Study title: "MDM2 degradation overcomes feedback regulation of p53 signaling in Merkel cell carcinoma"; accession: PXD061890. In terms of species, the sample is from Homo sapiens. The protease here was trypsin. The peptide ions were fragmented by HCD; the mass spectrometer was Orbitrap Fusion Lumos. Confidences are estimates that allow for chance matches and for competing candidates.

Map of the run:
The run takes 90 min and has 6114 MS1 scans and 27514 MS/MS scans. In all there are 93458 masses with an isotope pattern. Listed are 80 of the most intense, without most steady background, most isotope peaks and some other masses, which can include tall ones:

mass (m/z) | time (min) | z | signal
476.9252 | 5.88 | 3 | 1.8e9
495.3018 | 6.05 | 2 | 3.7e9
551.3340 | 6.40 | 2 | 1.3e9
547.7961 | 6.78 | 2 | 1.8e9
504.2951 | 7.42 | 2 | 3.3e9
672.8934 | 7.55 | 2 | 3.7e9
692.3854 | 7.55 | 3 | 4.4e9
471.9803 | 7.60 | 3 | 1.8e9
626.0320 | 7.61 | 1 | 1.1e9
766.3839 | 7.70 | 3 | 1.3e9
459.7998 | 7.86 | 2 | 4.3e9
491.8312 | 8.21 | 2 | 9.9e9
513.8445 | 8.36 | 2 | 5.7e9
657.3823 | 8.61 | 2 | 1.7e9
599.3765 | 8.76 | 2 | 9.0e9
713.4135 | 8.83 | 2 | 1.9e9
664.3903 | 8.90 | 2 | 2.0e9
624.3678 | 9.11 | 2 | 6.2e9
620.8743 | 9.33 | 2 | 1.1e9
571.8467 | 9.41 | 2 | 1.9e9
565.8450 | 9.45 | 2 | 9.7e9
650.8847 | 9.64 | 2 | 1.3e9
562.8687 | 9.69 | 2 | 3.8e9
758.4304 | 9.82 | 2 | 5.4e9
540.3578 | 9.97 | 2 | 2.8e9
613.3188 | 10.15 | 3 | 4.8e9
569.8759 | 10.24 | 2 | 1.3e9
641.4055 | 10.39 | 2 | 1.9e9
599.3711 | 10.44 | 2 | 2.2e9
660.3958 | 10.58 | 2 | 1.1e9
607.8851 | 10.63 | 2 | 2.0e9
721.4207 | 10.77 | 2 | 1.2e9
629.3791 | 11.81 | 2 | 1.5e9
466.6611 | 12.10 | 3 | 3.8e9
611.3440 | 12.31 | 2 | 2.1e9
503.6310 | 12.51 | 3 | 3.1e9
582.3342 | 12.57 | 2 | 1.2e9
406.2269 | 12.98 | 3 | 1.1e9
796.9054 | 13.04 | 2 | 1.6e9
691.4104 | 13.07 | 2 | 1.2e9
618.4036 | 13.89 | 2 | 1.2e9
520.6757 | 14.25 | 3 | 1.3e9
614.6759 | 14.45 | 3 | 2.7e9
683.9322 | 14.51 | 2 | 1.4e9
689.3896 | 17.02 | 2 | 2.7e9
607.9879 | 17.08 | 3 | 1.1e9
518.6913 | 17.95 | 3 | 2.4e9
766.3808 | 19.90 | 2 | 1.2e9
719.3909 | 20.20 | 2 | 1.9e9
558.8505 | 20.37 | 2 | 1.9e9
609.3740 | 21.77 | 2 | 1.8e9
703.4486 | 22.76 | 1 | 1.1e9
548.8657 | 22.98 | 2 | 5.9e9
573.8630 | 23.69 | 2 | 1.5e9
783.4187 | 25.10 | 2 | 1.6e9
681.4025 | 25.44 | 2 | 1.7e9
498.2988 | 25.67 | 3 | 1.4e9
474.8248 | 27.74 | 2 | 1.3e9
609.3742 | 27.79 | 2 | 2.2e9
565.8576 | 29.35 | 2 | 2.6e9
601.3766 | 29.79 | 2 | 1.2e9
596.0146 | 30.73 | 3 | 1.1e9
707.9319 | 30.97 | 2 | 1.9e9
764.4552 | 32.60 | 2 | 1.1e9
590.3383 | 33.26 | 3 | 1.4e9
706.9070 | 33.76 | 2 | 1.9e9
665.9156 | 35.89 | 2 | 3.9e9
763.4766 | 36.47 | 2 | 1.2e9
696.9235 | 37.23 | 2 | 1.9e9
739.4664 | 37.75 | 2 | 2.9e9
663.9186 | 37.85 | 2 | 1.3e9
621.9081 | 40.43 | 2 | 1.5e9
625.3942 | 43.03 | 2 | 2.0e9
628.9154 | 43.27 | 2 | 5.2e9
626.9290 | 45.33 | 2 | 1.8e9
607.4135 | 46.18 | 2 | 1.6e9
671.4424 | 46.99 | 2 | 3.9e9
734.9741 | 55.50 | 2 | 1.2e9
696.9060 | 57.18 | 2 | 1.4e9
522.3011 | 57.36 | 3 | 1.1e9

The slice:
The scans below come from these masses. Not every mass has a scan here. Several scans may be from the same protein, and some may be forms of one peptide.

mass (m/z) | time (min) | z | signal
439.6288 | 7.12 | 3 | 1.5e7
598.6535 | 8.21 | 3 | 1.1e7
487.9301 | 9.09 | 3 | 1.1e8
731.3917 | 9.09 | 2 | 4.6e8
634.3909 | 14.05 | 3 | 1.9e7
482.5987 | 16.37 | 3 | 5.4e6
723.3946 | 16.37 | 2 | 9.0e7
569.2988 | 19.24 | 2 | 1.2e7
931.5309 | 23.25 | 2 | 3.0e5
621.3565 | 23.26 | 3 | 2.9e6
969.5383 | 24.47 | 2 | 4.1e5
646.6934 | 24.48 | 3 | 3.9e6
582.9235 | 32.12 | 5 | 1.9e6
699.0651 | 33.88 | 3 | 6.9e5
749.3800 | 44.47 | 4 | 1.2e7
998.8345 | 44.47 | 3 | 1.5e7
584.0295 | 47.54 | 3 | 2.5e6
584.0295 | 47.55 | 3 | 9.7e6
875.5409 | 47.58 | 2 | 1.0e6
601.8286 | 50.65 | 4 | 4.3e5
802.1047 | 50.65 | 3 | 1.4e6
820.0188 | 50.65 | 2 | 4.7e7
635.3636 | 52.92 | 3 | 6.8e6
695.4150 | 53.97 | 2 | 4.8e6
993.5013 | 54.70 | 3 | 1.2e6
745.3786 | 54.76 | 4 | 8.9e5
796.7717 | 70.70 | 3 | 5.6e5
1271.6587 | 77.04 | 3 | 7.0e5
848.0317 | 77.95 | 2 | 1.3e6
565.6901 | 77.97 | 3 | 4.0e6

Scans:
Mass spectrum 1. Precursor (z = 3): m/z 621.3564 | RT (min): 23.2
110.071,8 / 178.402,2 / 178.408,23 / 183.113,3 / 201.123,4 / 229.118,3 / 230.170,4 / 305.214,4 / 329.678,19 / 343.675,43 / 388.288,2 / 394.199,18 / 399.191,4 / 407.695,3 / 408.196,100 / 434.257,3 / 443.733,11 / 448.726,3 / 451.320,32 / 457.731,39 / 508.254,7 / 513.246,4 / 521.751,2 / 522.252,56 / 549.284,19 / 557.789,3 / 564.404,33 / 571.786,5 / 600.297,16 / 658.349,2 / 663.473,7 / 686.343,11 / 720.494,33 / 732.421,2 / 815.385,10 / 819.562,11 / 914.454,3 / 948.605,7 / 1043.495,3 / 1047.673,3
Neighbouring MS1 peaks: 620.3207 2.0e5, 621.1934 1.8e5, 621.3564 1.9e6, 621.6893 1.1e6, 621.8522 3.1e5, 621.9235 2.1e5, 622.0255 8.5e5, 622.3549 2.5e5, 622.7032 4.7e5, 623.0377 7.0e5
Ranked matches:
1) (tmtpro)-EDHEVEVGVLK(tmtpro), 0.99
From: Protein ELYS (AHCTF1, Q8WYP5)
Labelled peaks:
ion	m/z
Imm-H	110.071
int EV-28	201.123
int EV	229.118
whole tag	305.214
b3^2	343.675
b4-18^2	399.191
b4^2	408.196
b1	434.257
b5-18^2	448.726
y1	451.320
b5^2	457.731
b6-18^2	513.246
b6^2	522.252
b2	549.284
y2	564.404
b7^2	571.786
b8^2	600.297
a3	658.349
y3	663.473
b3	686.343
y4	720.494
b4	815.385
y5	819.562
b5	914.454
y6	948.605
b6	1043.495
y7	1047.673

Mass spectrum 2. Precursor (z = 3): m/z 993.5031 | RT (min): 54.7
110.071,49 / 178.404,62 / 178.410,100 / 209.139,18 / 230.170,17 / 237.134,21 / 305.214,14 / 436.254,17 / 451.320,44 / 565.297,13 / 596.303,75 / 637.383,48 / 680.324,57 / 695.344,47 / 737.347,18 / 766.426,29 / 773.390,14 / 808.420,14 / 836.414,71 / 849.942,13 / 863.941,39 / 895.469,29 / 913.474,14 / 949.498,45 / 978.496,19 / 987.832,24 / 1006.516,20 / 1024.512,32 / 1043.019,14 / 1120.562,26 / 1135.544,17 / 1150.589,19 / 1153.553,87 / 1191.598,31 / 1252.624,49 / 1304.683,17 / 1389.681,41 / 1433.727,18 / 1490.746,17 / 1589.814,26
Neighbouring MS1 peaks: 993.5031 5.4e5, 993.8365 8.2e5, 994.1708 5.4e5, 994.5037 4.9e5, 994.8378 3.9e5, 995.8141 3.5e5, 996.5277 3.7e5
Ranked matches:
1) (tmtpro)-MEN(deam)GVLGNALEGVHVEEEEGEK(tmtpro), 0.99
From: Nuclear autoantigenic sperm protein (NASP, P49321)
Labelled peaks:
ion	m/z
Imm-H	110.071
int VH-28	209.139
int VH	237.134
whole tag	305.214
b1	436.254
y1	451.320
b2	565.297
y3	637.383
b3	680.324
y9^2	695.344
b4	737.347
y4	766.426
y11^2	773.390
a5	808.420
b5	836.414
b14^2	863.941
y5	895.469
b15^2	913.474
b6	949.498
parent-17^3	987.832
b7	1006.516
y6	1024.512
b8	1120.562
y7-18	1135.544
y7	1153.553
b9	1191.598
y8	1252.624
b10	1304.683
y9	1389.681
b11	1433.727
b12	1490.746
b13	1589.814

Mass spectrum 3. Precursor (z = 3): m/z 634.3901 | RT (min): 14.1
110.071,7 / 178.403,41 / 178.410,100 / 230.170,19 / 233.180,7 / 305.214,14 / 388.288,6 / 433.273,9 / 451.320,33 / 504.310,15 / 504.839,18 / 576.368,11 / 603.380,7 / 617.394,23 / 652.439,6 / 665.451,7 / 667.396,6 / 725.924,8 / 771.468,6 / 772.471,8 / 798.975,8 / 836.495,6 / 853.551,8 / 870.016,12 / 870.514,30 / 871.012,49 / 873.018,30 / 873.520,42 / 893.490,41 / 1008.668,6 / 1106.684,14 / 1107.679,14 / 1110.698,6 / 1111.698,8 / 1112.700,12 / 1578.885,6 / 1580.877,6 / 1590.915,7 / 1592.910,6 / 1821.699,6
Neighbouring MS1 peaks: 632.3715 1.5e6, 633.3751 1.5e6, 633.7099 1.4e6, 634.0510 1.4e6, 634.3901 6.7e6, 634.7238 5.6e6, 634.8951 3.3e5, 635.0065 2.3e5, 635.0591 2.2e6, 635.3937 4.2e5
Ranked matches:
1) (tmtpro)-SLAK(tmtpro)PETDK(tmtpro), 0.95
From: Nuclear autoantigenic sperm protein (NASP, P49321)
Labelled peaks:
ion	m/z
whole tag	305.214
y1	451.320
b4^2	504.839
b3	576.368
y3	667.396
b8^2	725.924
y5	893.490
b4	1008.668

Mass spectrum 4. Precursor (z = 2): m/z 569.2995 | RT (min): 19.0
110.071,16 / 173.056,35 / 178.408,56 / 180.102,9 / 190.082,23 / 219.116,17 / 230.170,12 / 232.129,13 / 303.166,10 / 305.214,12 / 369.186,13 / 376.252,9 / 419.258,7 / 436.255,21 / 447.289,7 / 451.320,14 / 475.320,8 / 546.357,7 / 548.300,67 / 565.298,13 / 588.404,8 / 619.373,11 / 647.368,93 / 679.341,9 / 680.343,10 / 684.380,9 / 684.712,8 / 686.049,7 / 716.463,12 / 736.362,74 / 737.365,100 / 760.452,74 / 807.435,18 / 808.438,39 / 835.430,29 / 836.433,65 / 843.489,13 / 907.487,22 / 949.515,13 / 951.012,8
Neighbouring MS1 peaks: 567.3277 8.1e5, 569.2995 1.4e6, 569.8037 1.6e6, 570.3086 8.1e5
Ranked matches:
1) (tmtpro)-MENGVLGN, 0.99
From: Nuclear autoantigenic sperm protein (NASP, P49321)
Labelled peaks:
ion	m/z
y2-17	173.056
y2	190.082
y3	303.166
whole tag	305.214
b1	436.255
b2	565.298
b3	679.341
b4	736.362
a5	807.435
b5	835.430

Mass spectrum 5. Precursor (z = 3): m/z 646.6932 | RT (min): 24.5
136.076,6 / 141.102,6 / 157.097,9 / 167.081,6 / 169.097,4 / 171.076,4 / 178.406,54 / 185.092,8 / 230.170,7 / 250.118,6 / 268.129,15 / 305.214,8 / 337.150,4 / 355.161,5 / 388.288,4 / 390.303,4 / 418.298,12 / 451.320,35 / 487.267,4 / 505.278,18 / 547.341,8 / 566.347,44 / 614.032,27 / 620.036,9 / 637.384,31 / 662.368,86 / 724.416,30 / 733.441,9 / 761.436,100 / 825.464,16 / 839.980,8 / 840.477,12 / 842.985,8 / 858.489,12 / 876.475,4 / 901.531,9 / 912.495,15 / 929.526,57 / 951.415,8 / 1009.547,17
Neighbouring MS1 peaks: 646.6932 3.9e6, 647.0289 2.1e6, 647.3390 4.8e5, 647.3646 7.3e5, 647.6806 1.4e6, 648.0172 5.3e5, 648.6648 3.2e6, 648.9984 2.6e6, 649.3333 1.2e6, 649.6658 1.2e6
Ranked matches:
1) (tmtpro)-IEDVPAPSTSADK(tmtpro), 0.99
From: Nuclear autoantigenic sperm protein (NASP, P49321)
Labelled peaks:
ion	m/z
int PA-28	141.102
int PS-28	157.097
int PS-18	167.081
int PA	169.097
int PS	185.092
whole tag	305.214
a1	390.303
b1	418.298
y1	451.320
y7^2	505.278
b2	547.341
y2	566.347
y3	637.384
b3	662.368
y4	724.416
a4	733.441
b4	761.436
y5	825.464
b5-18	840.477
b5	858.489
a6	901.531
y6	912.495
b6	929.526
y7	1009.547

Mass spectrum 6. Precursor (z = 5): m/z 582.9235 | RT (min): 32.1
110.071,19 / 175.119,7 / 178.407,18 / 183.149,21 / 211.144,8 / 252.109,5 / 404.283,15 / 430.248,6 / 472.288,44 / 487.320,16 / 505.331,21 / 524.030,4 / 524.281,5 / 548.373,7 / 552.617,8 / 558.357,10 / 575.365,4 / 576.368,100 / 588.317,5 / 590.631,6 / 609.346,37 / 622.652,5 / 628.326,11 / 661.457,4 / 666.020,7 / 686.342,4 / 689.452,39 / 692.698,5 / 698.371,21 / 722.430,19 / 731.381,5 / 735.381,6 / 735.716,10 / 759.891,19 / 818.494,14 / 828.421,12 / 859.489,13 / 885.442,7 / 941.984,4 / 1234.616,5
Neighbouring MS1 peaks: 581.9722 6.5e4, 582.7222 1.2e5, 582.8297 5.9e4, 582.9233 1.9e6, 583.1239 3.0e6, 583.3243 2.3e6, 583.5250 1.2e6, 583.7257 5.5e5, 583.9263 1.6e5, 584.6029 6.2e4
Ranked matches:
1) (tmtpro)-VTAIEPIINHGGASASTQHLHPSLR, 0.99
From: Protein ELYS (AHCTF1, Q8WYP5)
Labelled peaks:
ion	m/z
Imm-H	110.071
y1	175.119
int PI-28	183.149
int PI	211.144
int NH	252.109
b1	404.283
y7^2	430.248
y4	472.288
b2-18	487.320
b2	505.331
a3	548.373
y16^3	552.617
b3-18	558.357
b3	576.368
y10^2	588.317
y17^3	590.631
y5	609.346
y18^3	628.326
a4	661.457
y19^3	666.020
b4	689.452
y20^3	698.371
y6	722.430
y14^2	731.381
y15^2	759.891
b5	818.494
y16^2	828.421
y7	859.489
y17^2	885.442
y18^2	941.984

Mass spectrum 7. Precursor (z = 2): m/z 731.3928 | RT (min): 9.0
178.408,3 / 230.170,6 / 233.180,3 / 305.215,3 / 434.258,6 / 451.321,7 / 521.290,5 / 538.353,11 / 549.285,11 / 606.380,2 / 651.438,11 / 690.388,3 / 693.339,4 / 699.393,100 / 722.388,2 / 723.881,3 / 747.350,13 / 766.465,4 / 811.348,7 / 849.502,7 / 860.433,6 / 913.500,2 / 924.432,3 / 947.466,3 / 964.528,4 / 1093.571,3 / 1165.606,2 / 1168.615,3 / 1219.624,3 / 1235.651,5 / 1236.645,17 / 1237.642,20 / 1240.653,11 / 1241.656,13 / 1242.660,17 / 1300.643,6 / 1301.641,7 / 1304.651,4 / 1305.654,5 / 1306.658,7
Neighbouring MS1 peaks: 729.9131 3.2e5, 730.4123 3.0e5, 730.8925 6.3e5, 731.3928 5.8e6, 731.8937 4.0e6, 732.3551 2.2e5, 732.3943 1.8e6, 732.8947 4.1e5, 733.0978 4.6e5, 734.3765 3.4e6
Ranked matches:
1) (tmtpro)-EDM(ox)DISK(tmtpro), 0.99
From: Nuclear autoantigenic sperm protein (NASP, P49321)
Labelled peaks:
ion	m/z
whole tag	305.215
b1	434.258
y1	451.321
a2	521.290
y2	538.353
b2	549.285
y3	651.438
parent-64^2	699.393
parent-18^2	722.388
b4-64	747.350
y4	766.465
b4	811.348
y5-64	849.502
b5-64	860.433
y5	913.500
b5	924.432
b6-64	947.466
y6-64	964.528

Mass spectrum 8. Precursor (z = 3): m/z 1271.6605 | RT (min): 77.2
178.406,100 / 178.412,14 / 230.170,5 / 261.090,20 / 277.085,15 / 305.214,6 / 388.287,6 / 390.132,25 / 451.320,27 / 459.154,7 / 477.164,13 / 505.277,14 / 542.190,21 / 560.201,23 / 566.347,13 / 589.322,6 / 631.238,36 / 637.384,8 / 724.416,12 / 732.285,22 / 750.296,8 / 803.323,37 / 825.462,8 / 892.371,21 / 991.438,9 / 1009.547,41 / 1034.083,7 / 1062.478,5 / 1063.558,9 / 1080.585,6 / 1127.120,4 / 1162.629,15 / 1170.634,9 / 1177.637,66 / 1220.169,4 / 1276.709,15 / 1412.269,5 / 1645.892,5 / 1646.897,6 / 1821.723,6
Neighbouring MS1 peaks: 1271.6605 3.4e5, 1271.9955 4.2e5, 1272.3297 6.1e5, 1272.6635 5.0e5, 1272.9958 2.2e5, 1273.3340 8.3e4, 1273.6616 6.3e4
Compared with scan 5, the neutral mass is about 1874.90 Da heavier. The peaks in common include that scan's y1, y2, y3, y4, y5, y7 and y7^2.
Ranked matches:
1) (ac)-AM(ox)ESTATAAVAAELVSADK(tmtpro)IEDVPAPSTSADK(tmtpro), 0.99
From: Nuclear autoantigenic sperm protein (NASP, P49321)
Labelled peaks:
ion	m/z
b2	261.090
int M(ox)E	277.085
whole tag	305.214
b3	390.132
y1	451.320
b4-18	459.154
b4	477.164
y7^2	505.277
b5-18	560.201
y2	566.347
y9^2	589.322
b6-18	631.238
y3	637.384
y4	724.416
b7-18	732.285
b7	750.296
b8-18	803.323
y5	825.462
b9	892.371
b10	991.438
y7	1009.547
b11	1062.478
y8-17	1063.558
y8	1080.585
y9	1177.637
y10	1276.709

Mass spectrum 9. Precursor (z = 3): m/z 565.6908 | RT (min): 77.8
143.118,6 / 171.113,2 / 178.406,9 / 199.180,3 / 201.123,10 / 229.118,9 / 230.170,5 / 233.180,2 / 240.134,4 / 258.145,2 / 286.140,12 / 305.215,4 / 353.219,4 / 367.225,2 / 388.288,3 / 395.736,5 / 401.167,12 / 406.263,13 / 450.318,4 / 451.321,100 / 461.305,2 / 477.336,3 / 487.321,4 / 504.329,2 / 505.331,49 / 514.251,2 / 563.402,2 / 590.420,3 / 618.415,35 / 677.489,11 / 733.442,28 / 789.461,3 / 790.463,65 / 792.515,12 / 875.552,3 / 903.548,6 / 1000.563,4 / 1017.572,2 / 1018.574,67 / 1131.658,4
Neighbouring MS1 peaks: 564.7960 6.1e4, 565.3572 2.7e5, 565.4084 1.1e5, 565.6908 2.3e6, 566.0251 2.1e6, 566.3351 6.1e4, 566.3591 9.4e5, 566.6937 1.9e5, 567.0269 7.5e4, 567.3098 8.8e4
Ranked matches:
1) (tmtpro)-TVIDGLDLLK(tmtpro), 0.99
From: Nonsense-mediated mRNA decay factor SMG5 (SMG5, Q9UPR3)
Labelled peaks:
ion	m/z
int GL-28	143.118
int GL	171.113
int ID-28	201.123
int ID	229.118
int IDG	286.140
whole tag	305.215
int DGLD	401.167
b1	406.263
y1	451.321
a2	477.336
b2-18	487.321
b2	505.331
a3	590.420
b3	618.415
y3	677.489
b4	733.442
b5	790.463
y4	792.515
a6	875.552
b6	903.548
b7-18	1000.563
b7	1018.574
b8	1131.658

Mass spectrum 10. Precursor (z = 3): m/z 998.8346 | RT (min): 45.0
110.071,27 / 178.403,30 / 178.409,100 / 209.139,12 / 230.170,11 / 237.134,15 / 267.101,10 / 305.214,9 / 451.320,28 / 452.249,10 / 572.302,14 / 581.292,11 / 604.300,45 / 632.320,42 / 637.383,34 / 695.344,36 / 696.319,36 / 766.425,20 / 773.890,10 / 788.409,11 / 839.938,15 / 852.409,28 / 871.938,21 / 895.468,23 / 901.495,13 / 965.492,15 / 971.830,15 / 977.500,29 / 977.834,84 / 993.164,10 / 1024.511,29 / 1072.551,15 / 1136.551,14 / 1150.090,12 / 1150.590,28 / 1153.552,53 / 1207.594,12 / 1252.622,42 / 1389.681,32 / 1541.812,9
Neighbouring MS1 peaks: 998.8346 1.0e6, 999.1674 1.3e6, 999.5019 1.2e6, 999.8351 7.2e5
Compared with scan 2, this peptide measures about 15.99 Da heavier. The peaks in common include scan 2's y3, y4, y5, y6, y7, y8, y9 and y9^2. Moved by the same mass: that scan's b1 to 452.249, b2 to 581.292, b3 to 696.319, b5 to 852.409, b6 to 965.492.
Ranked matches:
1) (tmtpro)-M(ox)EN(deam)GVLGNALEGVHVEEEEGEK(tmtpro), 0.99
From: Nuclear autoantigenic sperm protein (NASP, P49321)
Labelled peaks:
ion	m/z
Imm-H	110.071
int VH-28	209.139
int VH	237.134
whole tag	305.214
y1	451.320
b1	452.249
b2	581.292
b3-64	632.320
y3	637.383
y9^2	695.344
b3	696.319
y4	766.425
b5-64	788.409
b5	852.409
b14^2	871.938
y5	895.468
b6-64	901.495
b6	965.492
parent-64^3	977.500
parent-64^3 M+1	977.834
parent-17^3	993.164
y6	1024.511
b8	1136.551
y19^2	1150.090
y19^2 M+1	1150.590
y7	1153.552
b9	1207.594
y8	1252.622
y9	1389.681
b13-64	1541.812

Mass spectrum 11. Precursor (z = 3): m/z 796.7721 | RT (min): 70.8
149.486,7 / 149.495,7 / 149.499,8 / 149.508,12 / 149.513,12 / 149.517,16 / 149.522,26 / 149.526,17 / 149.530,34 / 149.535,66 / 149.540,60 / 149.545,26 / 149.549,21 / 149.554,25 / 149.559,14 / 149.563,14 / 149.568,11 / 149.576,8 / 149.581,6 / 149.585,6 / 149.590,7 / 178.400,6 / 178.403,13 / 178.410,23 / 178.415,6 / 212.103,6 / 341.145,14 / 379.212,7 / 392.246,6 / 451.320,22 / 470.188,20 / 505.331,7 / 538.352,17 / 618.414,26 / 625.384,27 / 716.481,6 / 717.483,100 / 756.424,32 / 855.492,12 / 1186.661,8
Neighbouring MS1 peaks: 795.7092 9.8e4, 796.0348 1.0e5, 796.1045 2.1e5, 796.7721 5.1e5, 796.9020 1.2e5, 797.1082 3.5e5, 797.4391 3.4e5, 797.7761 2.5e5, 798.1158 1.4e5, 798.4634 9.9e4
Ranked matches:
1) (tmtpro)-SILVPNEELSM(ox)VMSSK(tmtpro), 0.99
From: Protein ELYS (AHCTF1, Q8WYP5)
Labelled peaks:
ion	m/z
int PNE	341.145
b1	392.246
y1	451.320
int PNEE	470.188
b2	505.331
y2	538.352
b3	618.414
y3	625.384
b4	717.483
y4	756.424
y5	855.492
b8	1186.661

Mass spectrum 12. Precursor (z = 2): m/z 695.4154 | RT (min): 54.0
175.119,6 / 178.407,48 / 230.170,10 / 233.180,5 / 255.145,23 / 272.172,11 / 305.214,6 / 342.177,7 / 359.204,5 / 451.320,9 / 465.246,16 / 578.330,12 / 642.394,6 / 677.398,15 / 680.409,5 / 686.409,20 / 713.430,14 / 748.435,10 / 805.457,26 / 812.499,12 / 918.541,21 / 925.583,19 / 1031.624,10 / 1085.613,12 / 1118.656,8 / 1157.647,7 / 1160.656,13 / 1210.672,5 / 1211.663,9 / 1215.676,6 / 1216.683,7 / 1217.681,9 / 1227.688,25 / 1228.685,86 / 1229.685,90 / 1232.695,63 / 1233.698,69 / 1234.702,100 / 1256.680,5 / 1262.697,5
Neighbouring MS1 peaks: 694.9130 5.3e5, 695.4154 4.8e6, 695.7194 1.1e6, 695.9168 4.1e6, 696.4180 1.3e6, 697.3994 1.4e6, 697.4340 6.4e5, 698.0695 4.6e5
Ranked matches:
1) (tmtpro)-C(cam)LVAGLLSPR, 0.99
From: Protein ELYS (AHCTF1, Q8WYP5)
Labelled peaks:
ion	m/z
y1	175.119
y2-17	255.145
y2	272.172
whole tag	305.214
y3-17	342.177
y3	359.204
b1	465.246
b2	578.330
y6	642.394
b3	677.398
parent-18^2	686.409
y7	713.430
b4	748.435
b5	805.457
y8	812.499
b6	918.541
y9	925.583
b7	1031.624
b8	1118.656

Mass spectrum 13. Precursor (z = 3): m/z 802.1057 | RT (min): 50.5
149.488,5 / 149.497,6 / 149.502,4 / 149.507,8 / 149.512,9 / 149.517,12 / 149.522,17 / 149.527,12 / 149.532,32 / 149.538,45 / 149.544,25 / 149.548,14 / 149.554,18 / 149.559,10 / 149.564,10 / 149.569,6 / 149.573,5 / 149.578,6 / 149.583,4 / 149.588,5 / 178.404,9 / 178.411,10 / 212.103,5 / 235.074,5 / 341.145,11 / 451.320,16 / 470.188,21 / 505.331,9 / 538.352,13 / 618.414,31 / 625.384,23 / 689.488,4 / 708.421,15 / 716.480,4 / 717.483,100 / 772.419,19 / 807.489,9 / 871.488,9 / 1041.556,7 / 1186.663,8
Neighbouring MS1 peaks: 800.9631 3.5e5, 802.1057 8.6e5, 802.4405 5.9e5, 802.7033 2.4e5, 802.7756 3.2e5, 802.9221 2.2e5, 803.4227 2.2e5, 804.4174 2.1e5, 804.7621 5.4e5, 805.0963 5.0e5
Compared with scan 11, the neutral mass is about 16.00 Da heavier. Shared peaks include that scan's b2, b3, b4, b8, y1, y2 and y3. Shifted by that mass: scan 11's y4 to 772.419, y5 to 871.488.
Ranked matches:
1) (tmtpro)-SILVPNEELSM(ox)VM(ox)SSK(tmtpro), 0.99
From: Protein ELYS (AHCTF1, Q8WYP5)
Labelled peaks:
ion	m/z
int PNE	341.145
y1	451.320
int PNEE	470.188
b2	505.331
y2	538.352
b3	618.414
y3	625.384
a4	689.488
y4-64	708.421
b4	717.483
y4	772.419
y5-64	807.489
y5	871.488
y7-64	1041.556
b8	1186.663

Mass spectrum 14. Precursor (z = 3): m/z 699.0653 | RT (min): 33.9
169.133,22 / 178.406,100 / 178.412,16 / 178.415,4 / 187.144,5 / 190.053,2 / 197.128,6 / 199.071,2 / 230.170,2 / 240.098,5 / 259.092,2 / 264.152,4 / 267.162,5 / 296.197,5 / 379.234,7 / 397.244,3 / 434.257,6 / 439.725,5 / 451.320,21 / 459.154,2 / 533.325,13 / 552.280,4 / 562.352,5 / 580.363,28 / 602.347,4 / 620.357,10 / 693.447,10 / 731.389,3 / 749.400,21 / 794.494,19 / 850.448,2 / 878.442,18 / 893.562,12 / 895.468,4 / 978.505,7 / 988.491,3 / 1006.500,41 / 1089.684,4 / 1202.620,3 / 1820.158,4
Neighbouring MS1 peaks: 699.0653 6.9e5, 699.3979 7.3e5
Ranked matches:
1) (tmtpro)-EVSEEQPVVTLEK(tmtpro), 0.99
From: Nuclear autoantigenic sperm protein (NASP, P49321)
Labelled peaks:
ion	m/z
int PV-28	169.133
int PV	197.128
int EE	259.092
int PVV	296.197
int PVVT	397.244
b1	434.257
y1	451.320
b2	533.325
y2-18	562.352
y2	580.363
b3-18	602.347
b3	620.357
y3	693.447
b4-18	731.389
b4	749.400
y4	794.494
a5	850.448
b5	878.442
y5	893.562
a6	978.505
b6-18	988.491
b6	1006.500
y7	1089.684
b8	1202.620

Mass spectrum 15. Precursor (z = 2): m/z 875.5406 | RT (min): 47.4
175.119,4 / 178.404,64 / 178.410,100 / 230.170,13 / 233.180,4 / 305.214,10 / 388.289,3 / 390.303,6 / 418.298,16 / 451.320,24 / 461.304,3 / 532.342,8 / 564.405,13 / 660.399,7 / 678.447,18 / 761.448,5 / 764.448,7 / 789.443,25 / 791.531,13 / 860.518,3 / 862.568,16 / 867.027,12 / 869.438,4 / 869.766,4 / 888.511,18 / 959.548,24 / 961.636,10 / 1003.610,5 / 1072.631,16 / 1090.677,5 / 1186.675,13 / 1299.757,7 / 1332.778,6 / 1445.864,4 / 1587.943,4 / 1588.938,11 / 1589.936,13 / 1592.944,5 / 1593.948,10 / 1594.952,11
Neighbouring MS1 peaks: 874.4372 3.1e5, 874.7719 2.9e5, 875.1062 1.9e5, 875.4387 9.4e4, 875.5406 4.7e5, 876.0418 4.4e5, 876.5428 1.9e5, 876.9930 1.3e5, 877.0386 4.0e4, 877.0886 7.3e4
Ranked matches:
1) (tmtpro)-LNQEVALNLK(tmtpro), 0.99
From: Protein ELYS (AHCTF1, Q8WYP5)
Labelled peaks:
ion	m/z
whole tag	305.214
a1	390.303
b1	418.298
y1	451.320
b2	532.342
y2	564.405
b3	660.399
y3	678.447
a4	761.448
b4	789.443
y4	791.531
a5	860.518
y5	862.568
parent-17^2	867.027
b5	888.511
b6	959.548
y6	961.636
b7	1072.631
y7	1090.677
b8	1186.675
b9	1299.757
y9	1332.778

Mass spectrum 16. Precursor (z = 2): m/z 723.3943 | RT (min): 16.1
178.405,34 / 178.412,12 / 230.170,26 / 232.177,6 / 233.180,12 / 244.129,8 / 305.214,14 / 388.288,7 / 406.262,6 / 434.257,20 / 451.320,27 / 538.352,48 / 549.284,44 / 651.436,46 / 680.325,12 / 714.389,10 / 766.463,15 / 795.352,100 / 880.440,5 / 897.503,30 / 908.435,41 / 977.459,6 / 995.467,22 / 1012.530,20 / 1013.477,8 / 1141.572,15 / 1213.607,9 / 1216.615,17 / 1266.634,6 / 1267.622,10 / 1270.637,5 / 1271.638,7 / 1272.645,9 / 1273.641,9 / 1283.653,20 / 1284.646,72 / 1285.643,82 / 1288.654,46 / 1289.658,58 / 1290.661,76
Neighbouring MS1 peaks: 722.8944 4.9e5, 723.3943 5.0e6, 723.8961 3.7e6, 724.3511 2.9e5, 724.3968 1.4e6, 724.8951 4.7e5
Compared with scan 7, the neutral mass is about 16.00 Da lighter. Shared peaks include that scan's b1, b2, y1, y2, y3 and y4. Shifted by that mass: scan 7's b4 to 795.352, b5 to 908.435, y5 to 897.503.
Ranked matches:
1) (tmtpro)-EDMDISK(tmtpro), 0.99
From: Nuclear autoantigenic sperm protein (NASP, P49321)
Labelled peaks:
ion	m/z
whole tag	305.214
a1	406.262
b1	434.257
y1	451.320
y2	538.352
b2	549.284
y3	651.436
b3	680.325
parent-18^2	714.389
y4	766.463
b4	795.352
a5	880.440
y5	897.503
b5	908.435
b6-18	977.459
b6	995.467
y6	1012.530

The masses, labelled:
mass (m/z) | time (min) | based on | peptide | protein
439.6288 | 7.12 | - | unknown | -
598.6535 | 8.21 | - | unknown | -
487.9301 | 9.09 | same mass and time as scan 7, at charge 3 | (tmtpro)-EDM(ox)DISK(tmtpro) | NASP
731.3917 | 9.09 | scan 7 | (tmtpro)-EDM(ox)DISK(tmtpro) | NASP
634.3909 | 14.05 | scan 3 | (tmtpro)-SLAK(tmtpro)PETDK(tmtpro) | NASP
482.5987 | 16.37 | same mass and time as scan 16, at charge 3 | (tmtpro)-EDMDISK(tmtpro) | NASP
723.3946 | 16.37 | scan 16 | (tmtpro)-EDMDISK(tmtpro) | NASP
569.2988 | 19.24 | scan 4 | (tmtpro)-MENGVLGN | NASP
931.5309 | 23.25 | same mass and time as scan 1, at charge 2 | (tmtpro)-EDHEVEVGVLK(tmtpro) | AHCTF1
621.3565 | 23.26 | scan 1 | (tmtpro)-EDHEVEVGVLK(tmtpro) | AHCTF1
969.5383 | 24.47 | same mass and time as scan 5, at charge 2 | (tmtpro)-IEDVPAPSTSADK(tmtpro) | NASP
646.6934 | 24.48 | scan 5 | (tmtpro)-IEDVPAPSTSADK(tmtpro) | NASP
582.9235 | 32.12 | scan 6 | (tmtpro)-VTAIEPIINHGGASASTQHLHPSLR | AHCTF1
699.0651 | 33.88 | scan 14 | (tmtpro)-EVSEEQPVVTLEK(tmtpro) | NASP
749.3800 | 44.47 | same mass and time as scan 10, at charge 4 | (tmtpro)-M(ox)EN(deam)GVLGNALEGVHVEEEEGEK(tmtpro) | NASP
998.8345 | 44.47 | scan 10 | (tmtpro)-M(ox)EN(deam)GVLGNALEGVHVEEEEGEK(tmtpro) | NASP
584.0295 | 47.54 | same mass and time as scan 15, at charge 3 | (tmtpro)-LNQEVALNLK(tmtpro) | AHCTF1
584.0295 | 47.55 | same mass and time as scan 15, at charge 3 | (tmtpro)-LNQEVALNLK(tmtpro) | AHCTF1
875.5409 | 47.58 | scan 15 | (tmtpro)-LNQEVALNLK(tmtpro) | AHCTF1
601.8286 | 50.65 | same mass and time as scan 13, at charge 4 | (tmtpro)-SILVPNEELSM(ox)VM(ox)SSK(tmtpro) | AHCTF1
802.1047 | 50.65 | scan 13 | (tmtpro)-SILVPNEELSM(ox)VM(ox)SSK(tmtpro) | AHCTF1
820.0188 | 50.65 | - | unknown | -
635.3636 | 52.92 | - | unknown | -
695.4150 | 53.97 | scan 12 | (tmtpro)-C(cam)LVAGLLSPR | AHCTF1
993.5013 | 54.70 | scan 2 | (tmtpro)-MEN(deam)GVLGNALEGVHVEEEEGEK(tmtpro) | NASP
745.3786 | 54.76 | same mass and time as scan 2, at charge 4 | (tmtpro)-MEN(deam)GVLGNALEGVHVEEEEGEK(tmtpro) | NASP
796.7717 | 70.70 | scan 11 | (tmtpro)-SILVPNEELSM(ox)VMSSK(tmtpro) | AHCTF1
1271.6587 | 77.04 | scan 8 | (ac)-AM(ox)ESTATAAVAAELVSADK(tmtpro)IEDVPAPSTSADK(tmtpro) | NASP
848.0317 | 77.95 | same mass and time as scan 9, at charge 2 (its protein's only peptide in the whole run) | (tmtpro)-TVIDGLDLLK(tmtpro) | SMG5 (rests on one peptide)
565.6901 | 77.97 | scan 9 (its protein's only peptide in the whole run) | (tmtpro)-TVIDGLDLLK(tmtpro) | SMG5 (rests on one peptide)

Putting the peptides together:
- Scans 1, 6, 11, 12, 13 and 15: 5 peptides of Protein ELYS (AHCTF1, Q8WYP5). These scans cover residues 126-150, 521-530, 1478-1498 and 2030-2045 of its 2266 residues.
- Scans 2, 3, 4, 5, 7, 8, 10, 14 and 16: 7 peptides of Nuclear autoantigenic sperm protein (NASP, P49321). These scans cover residues 2-33, 101-122, 164-172, 184-190 and 276-288 of its 788 residues.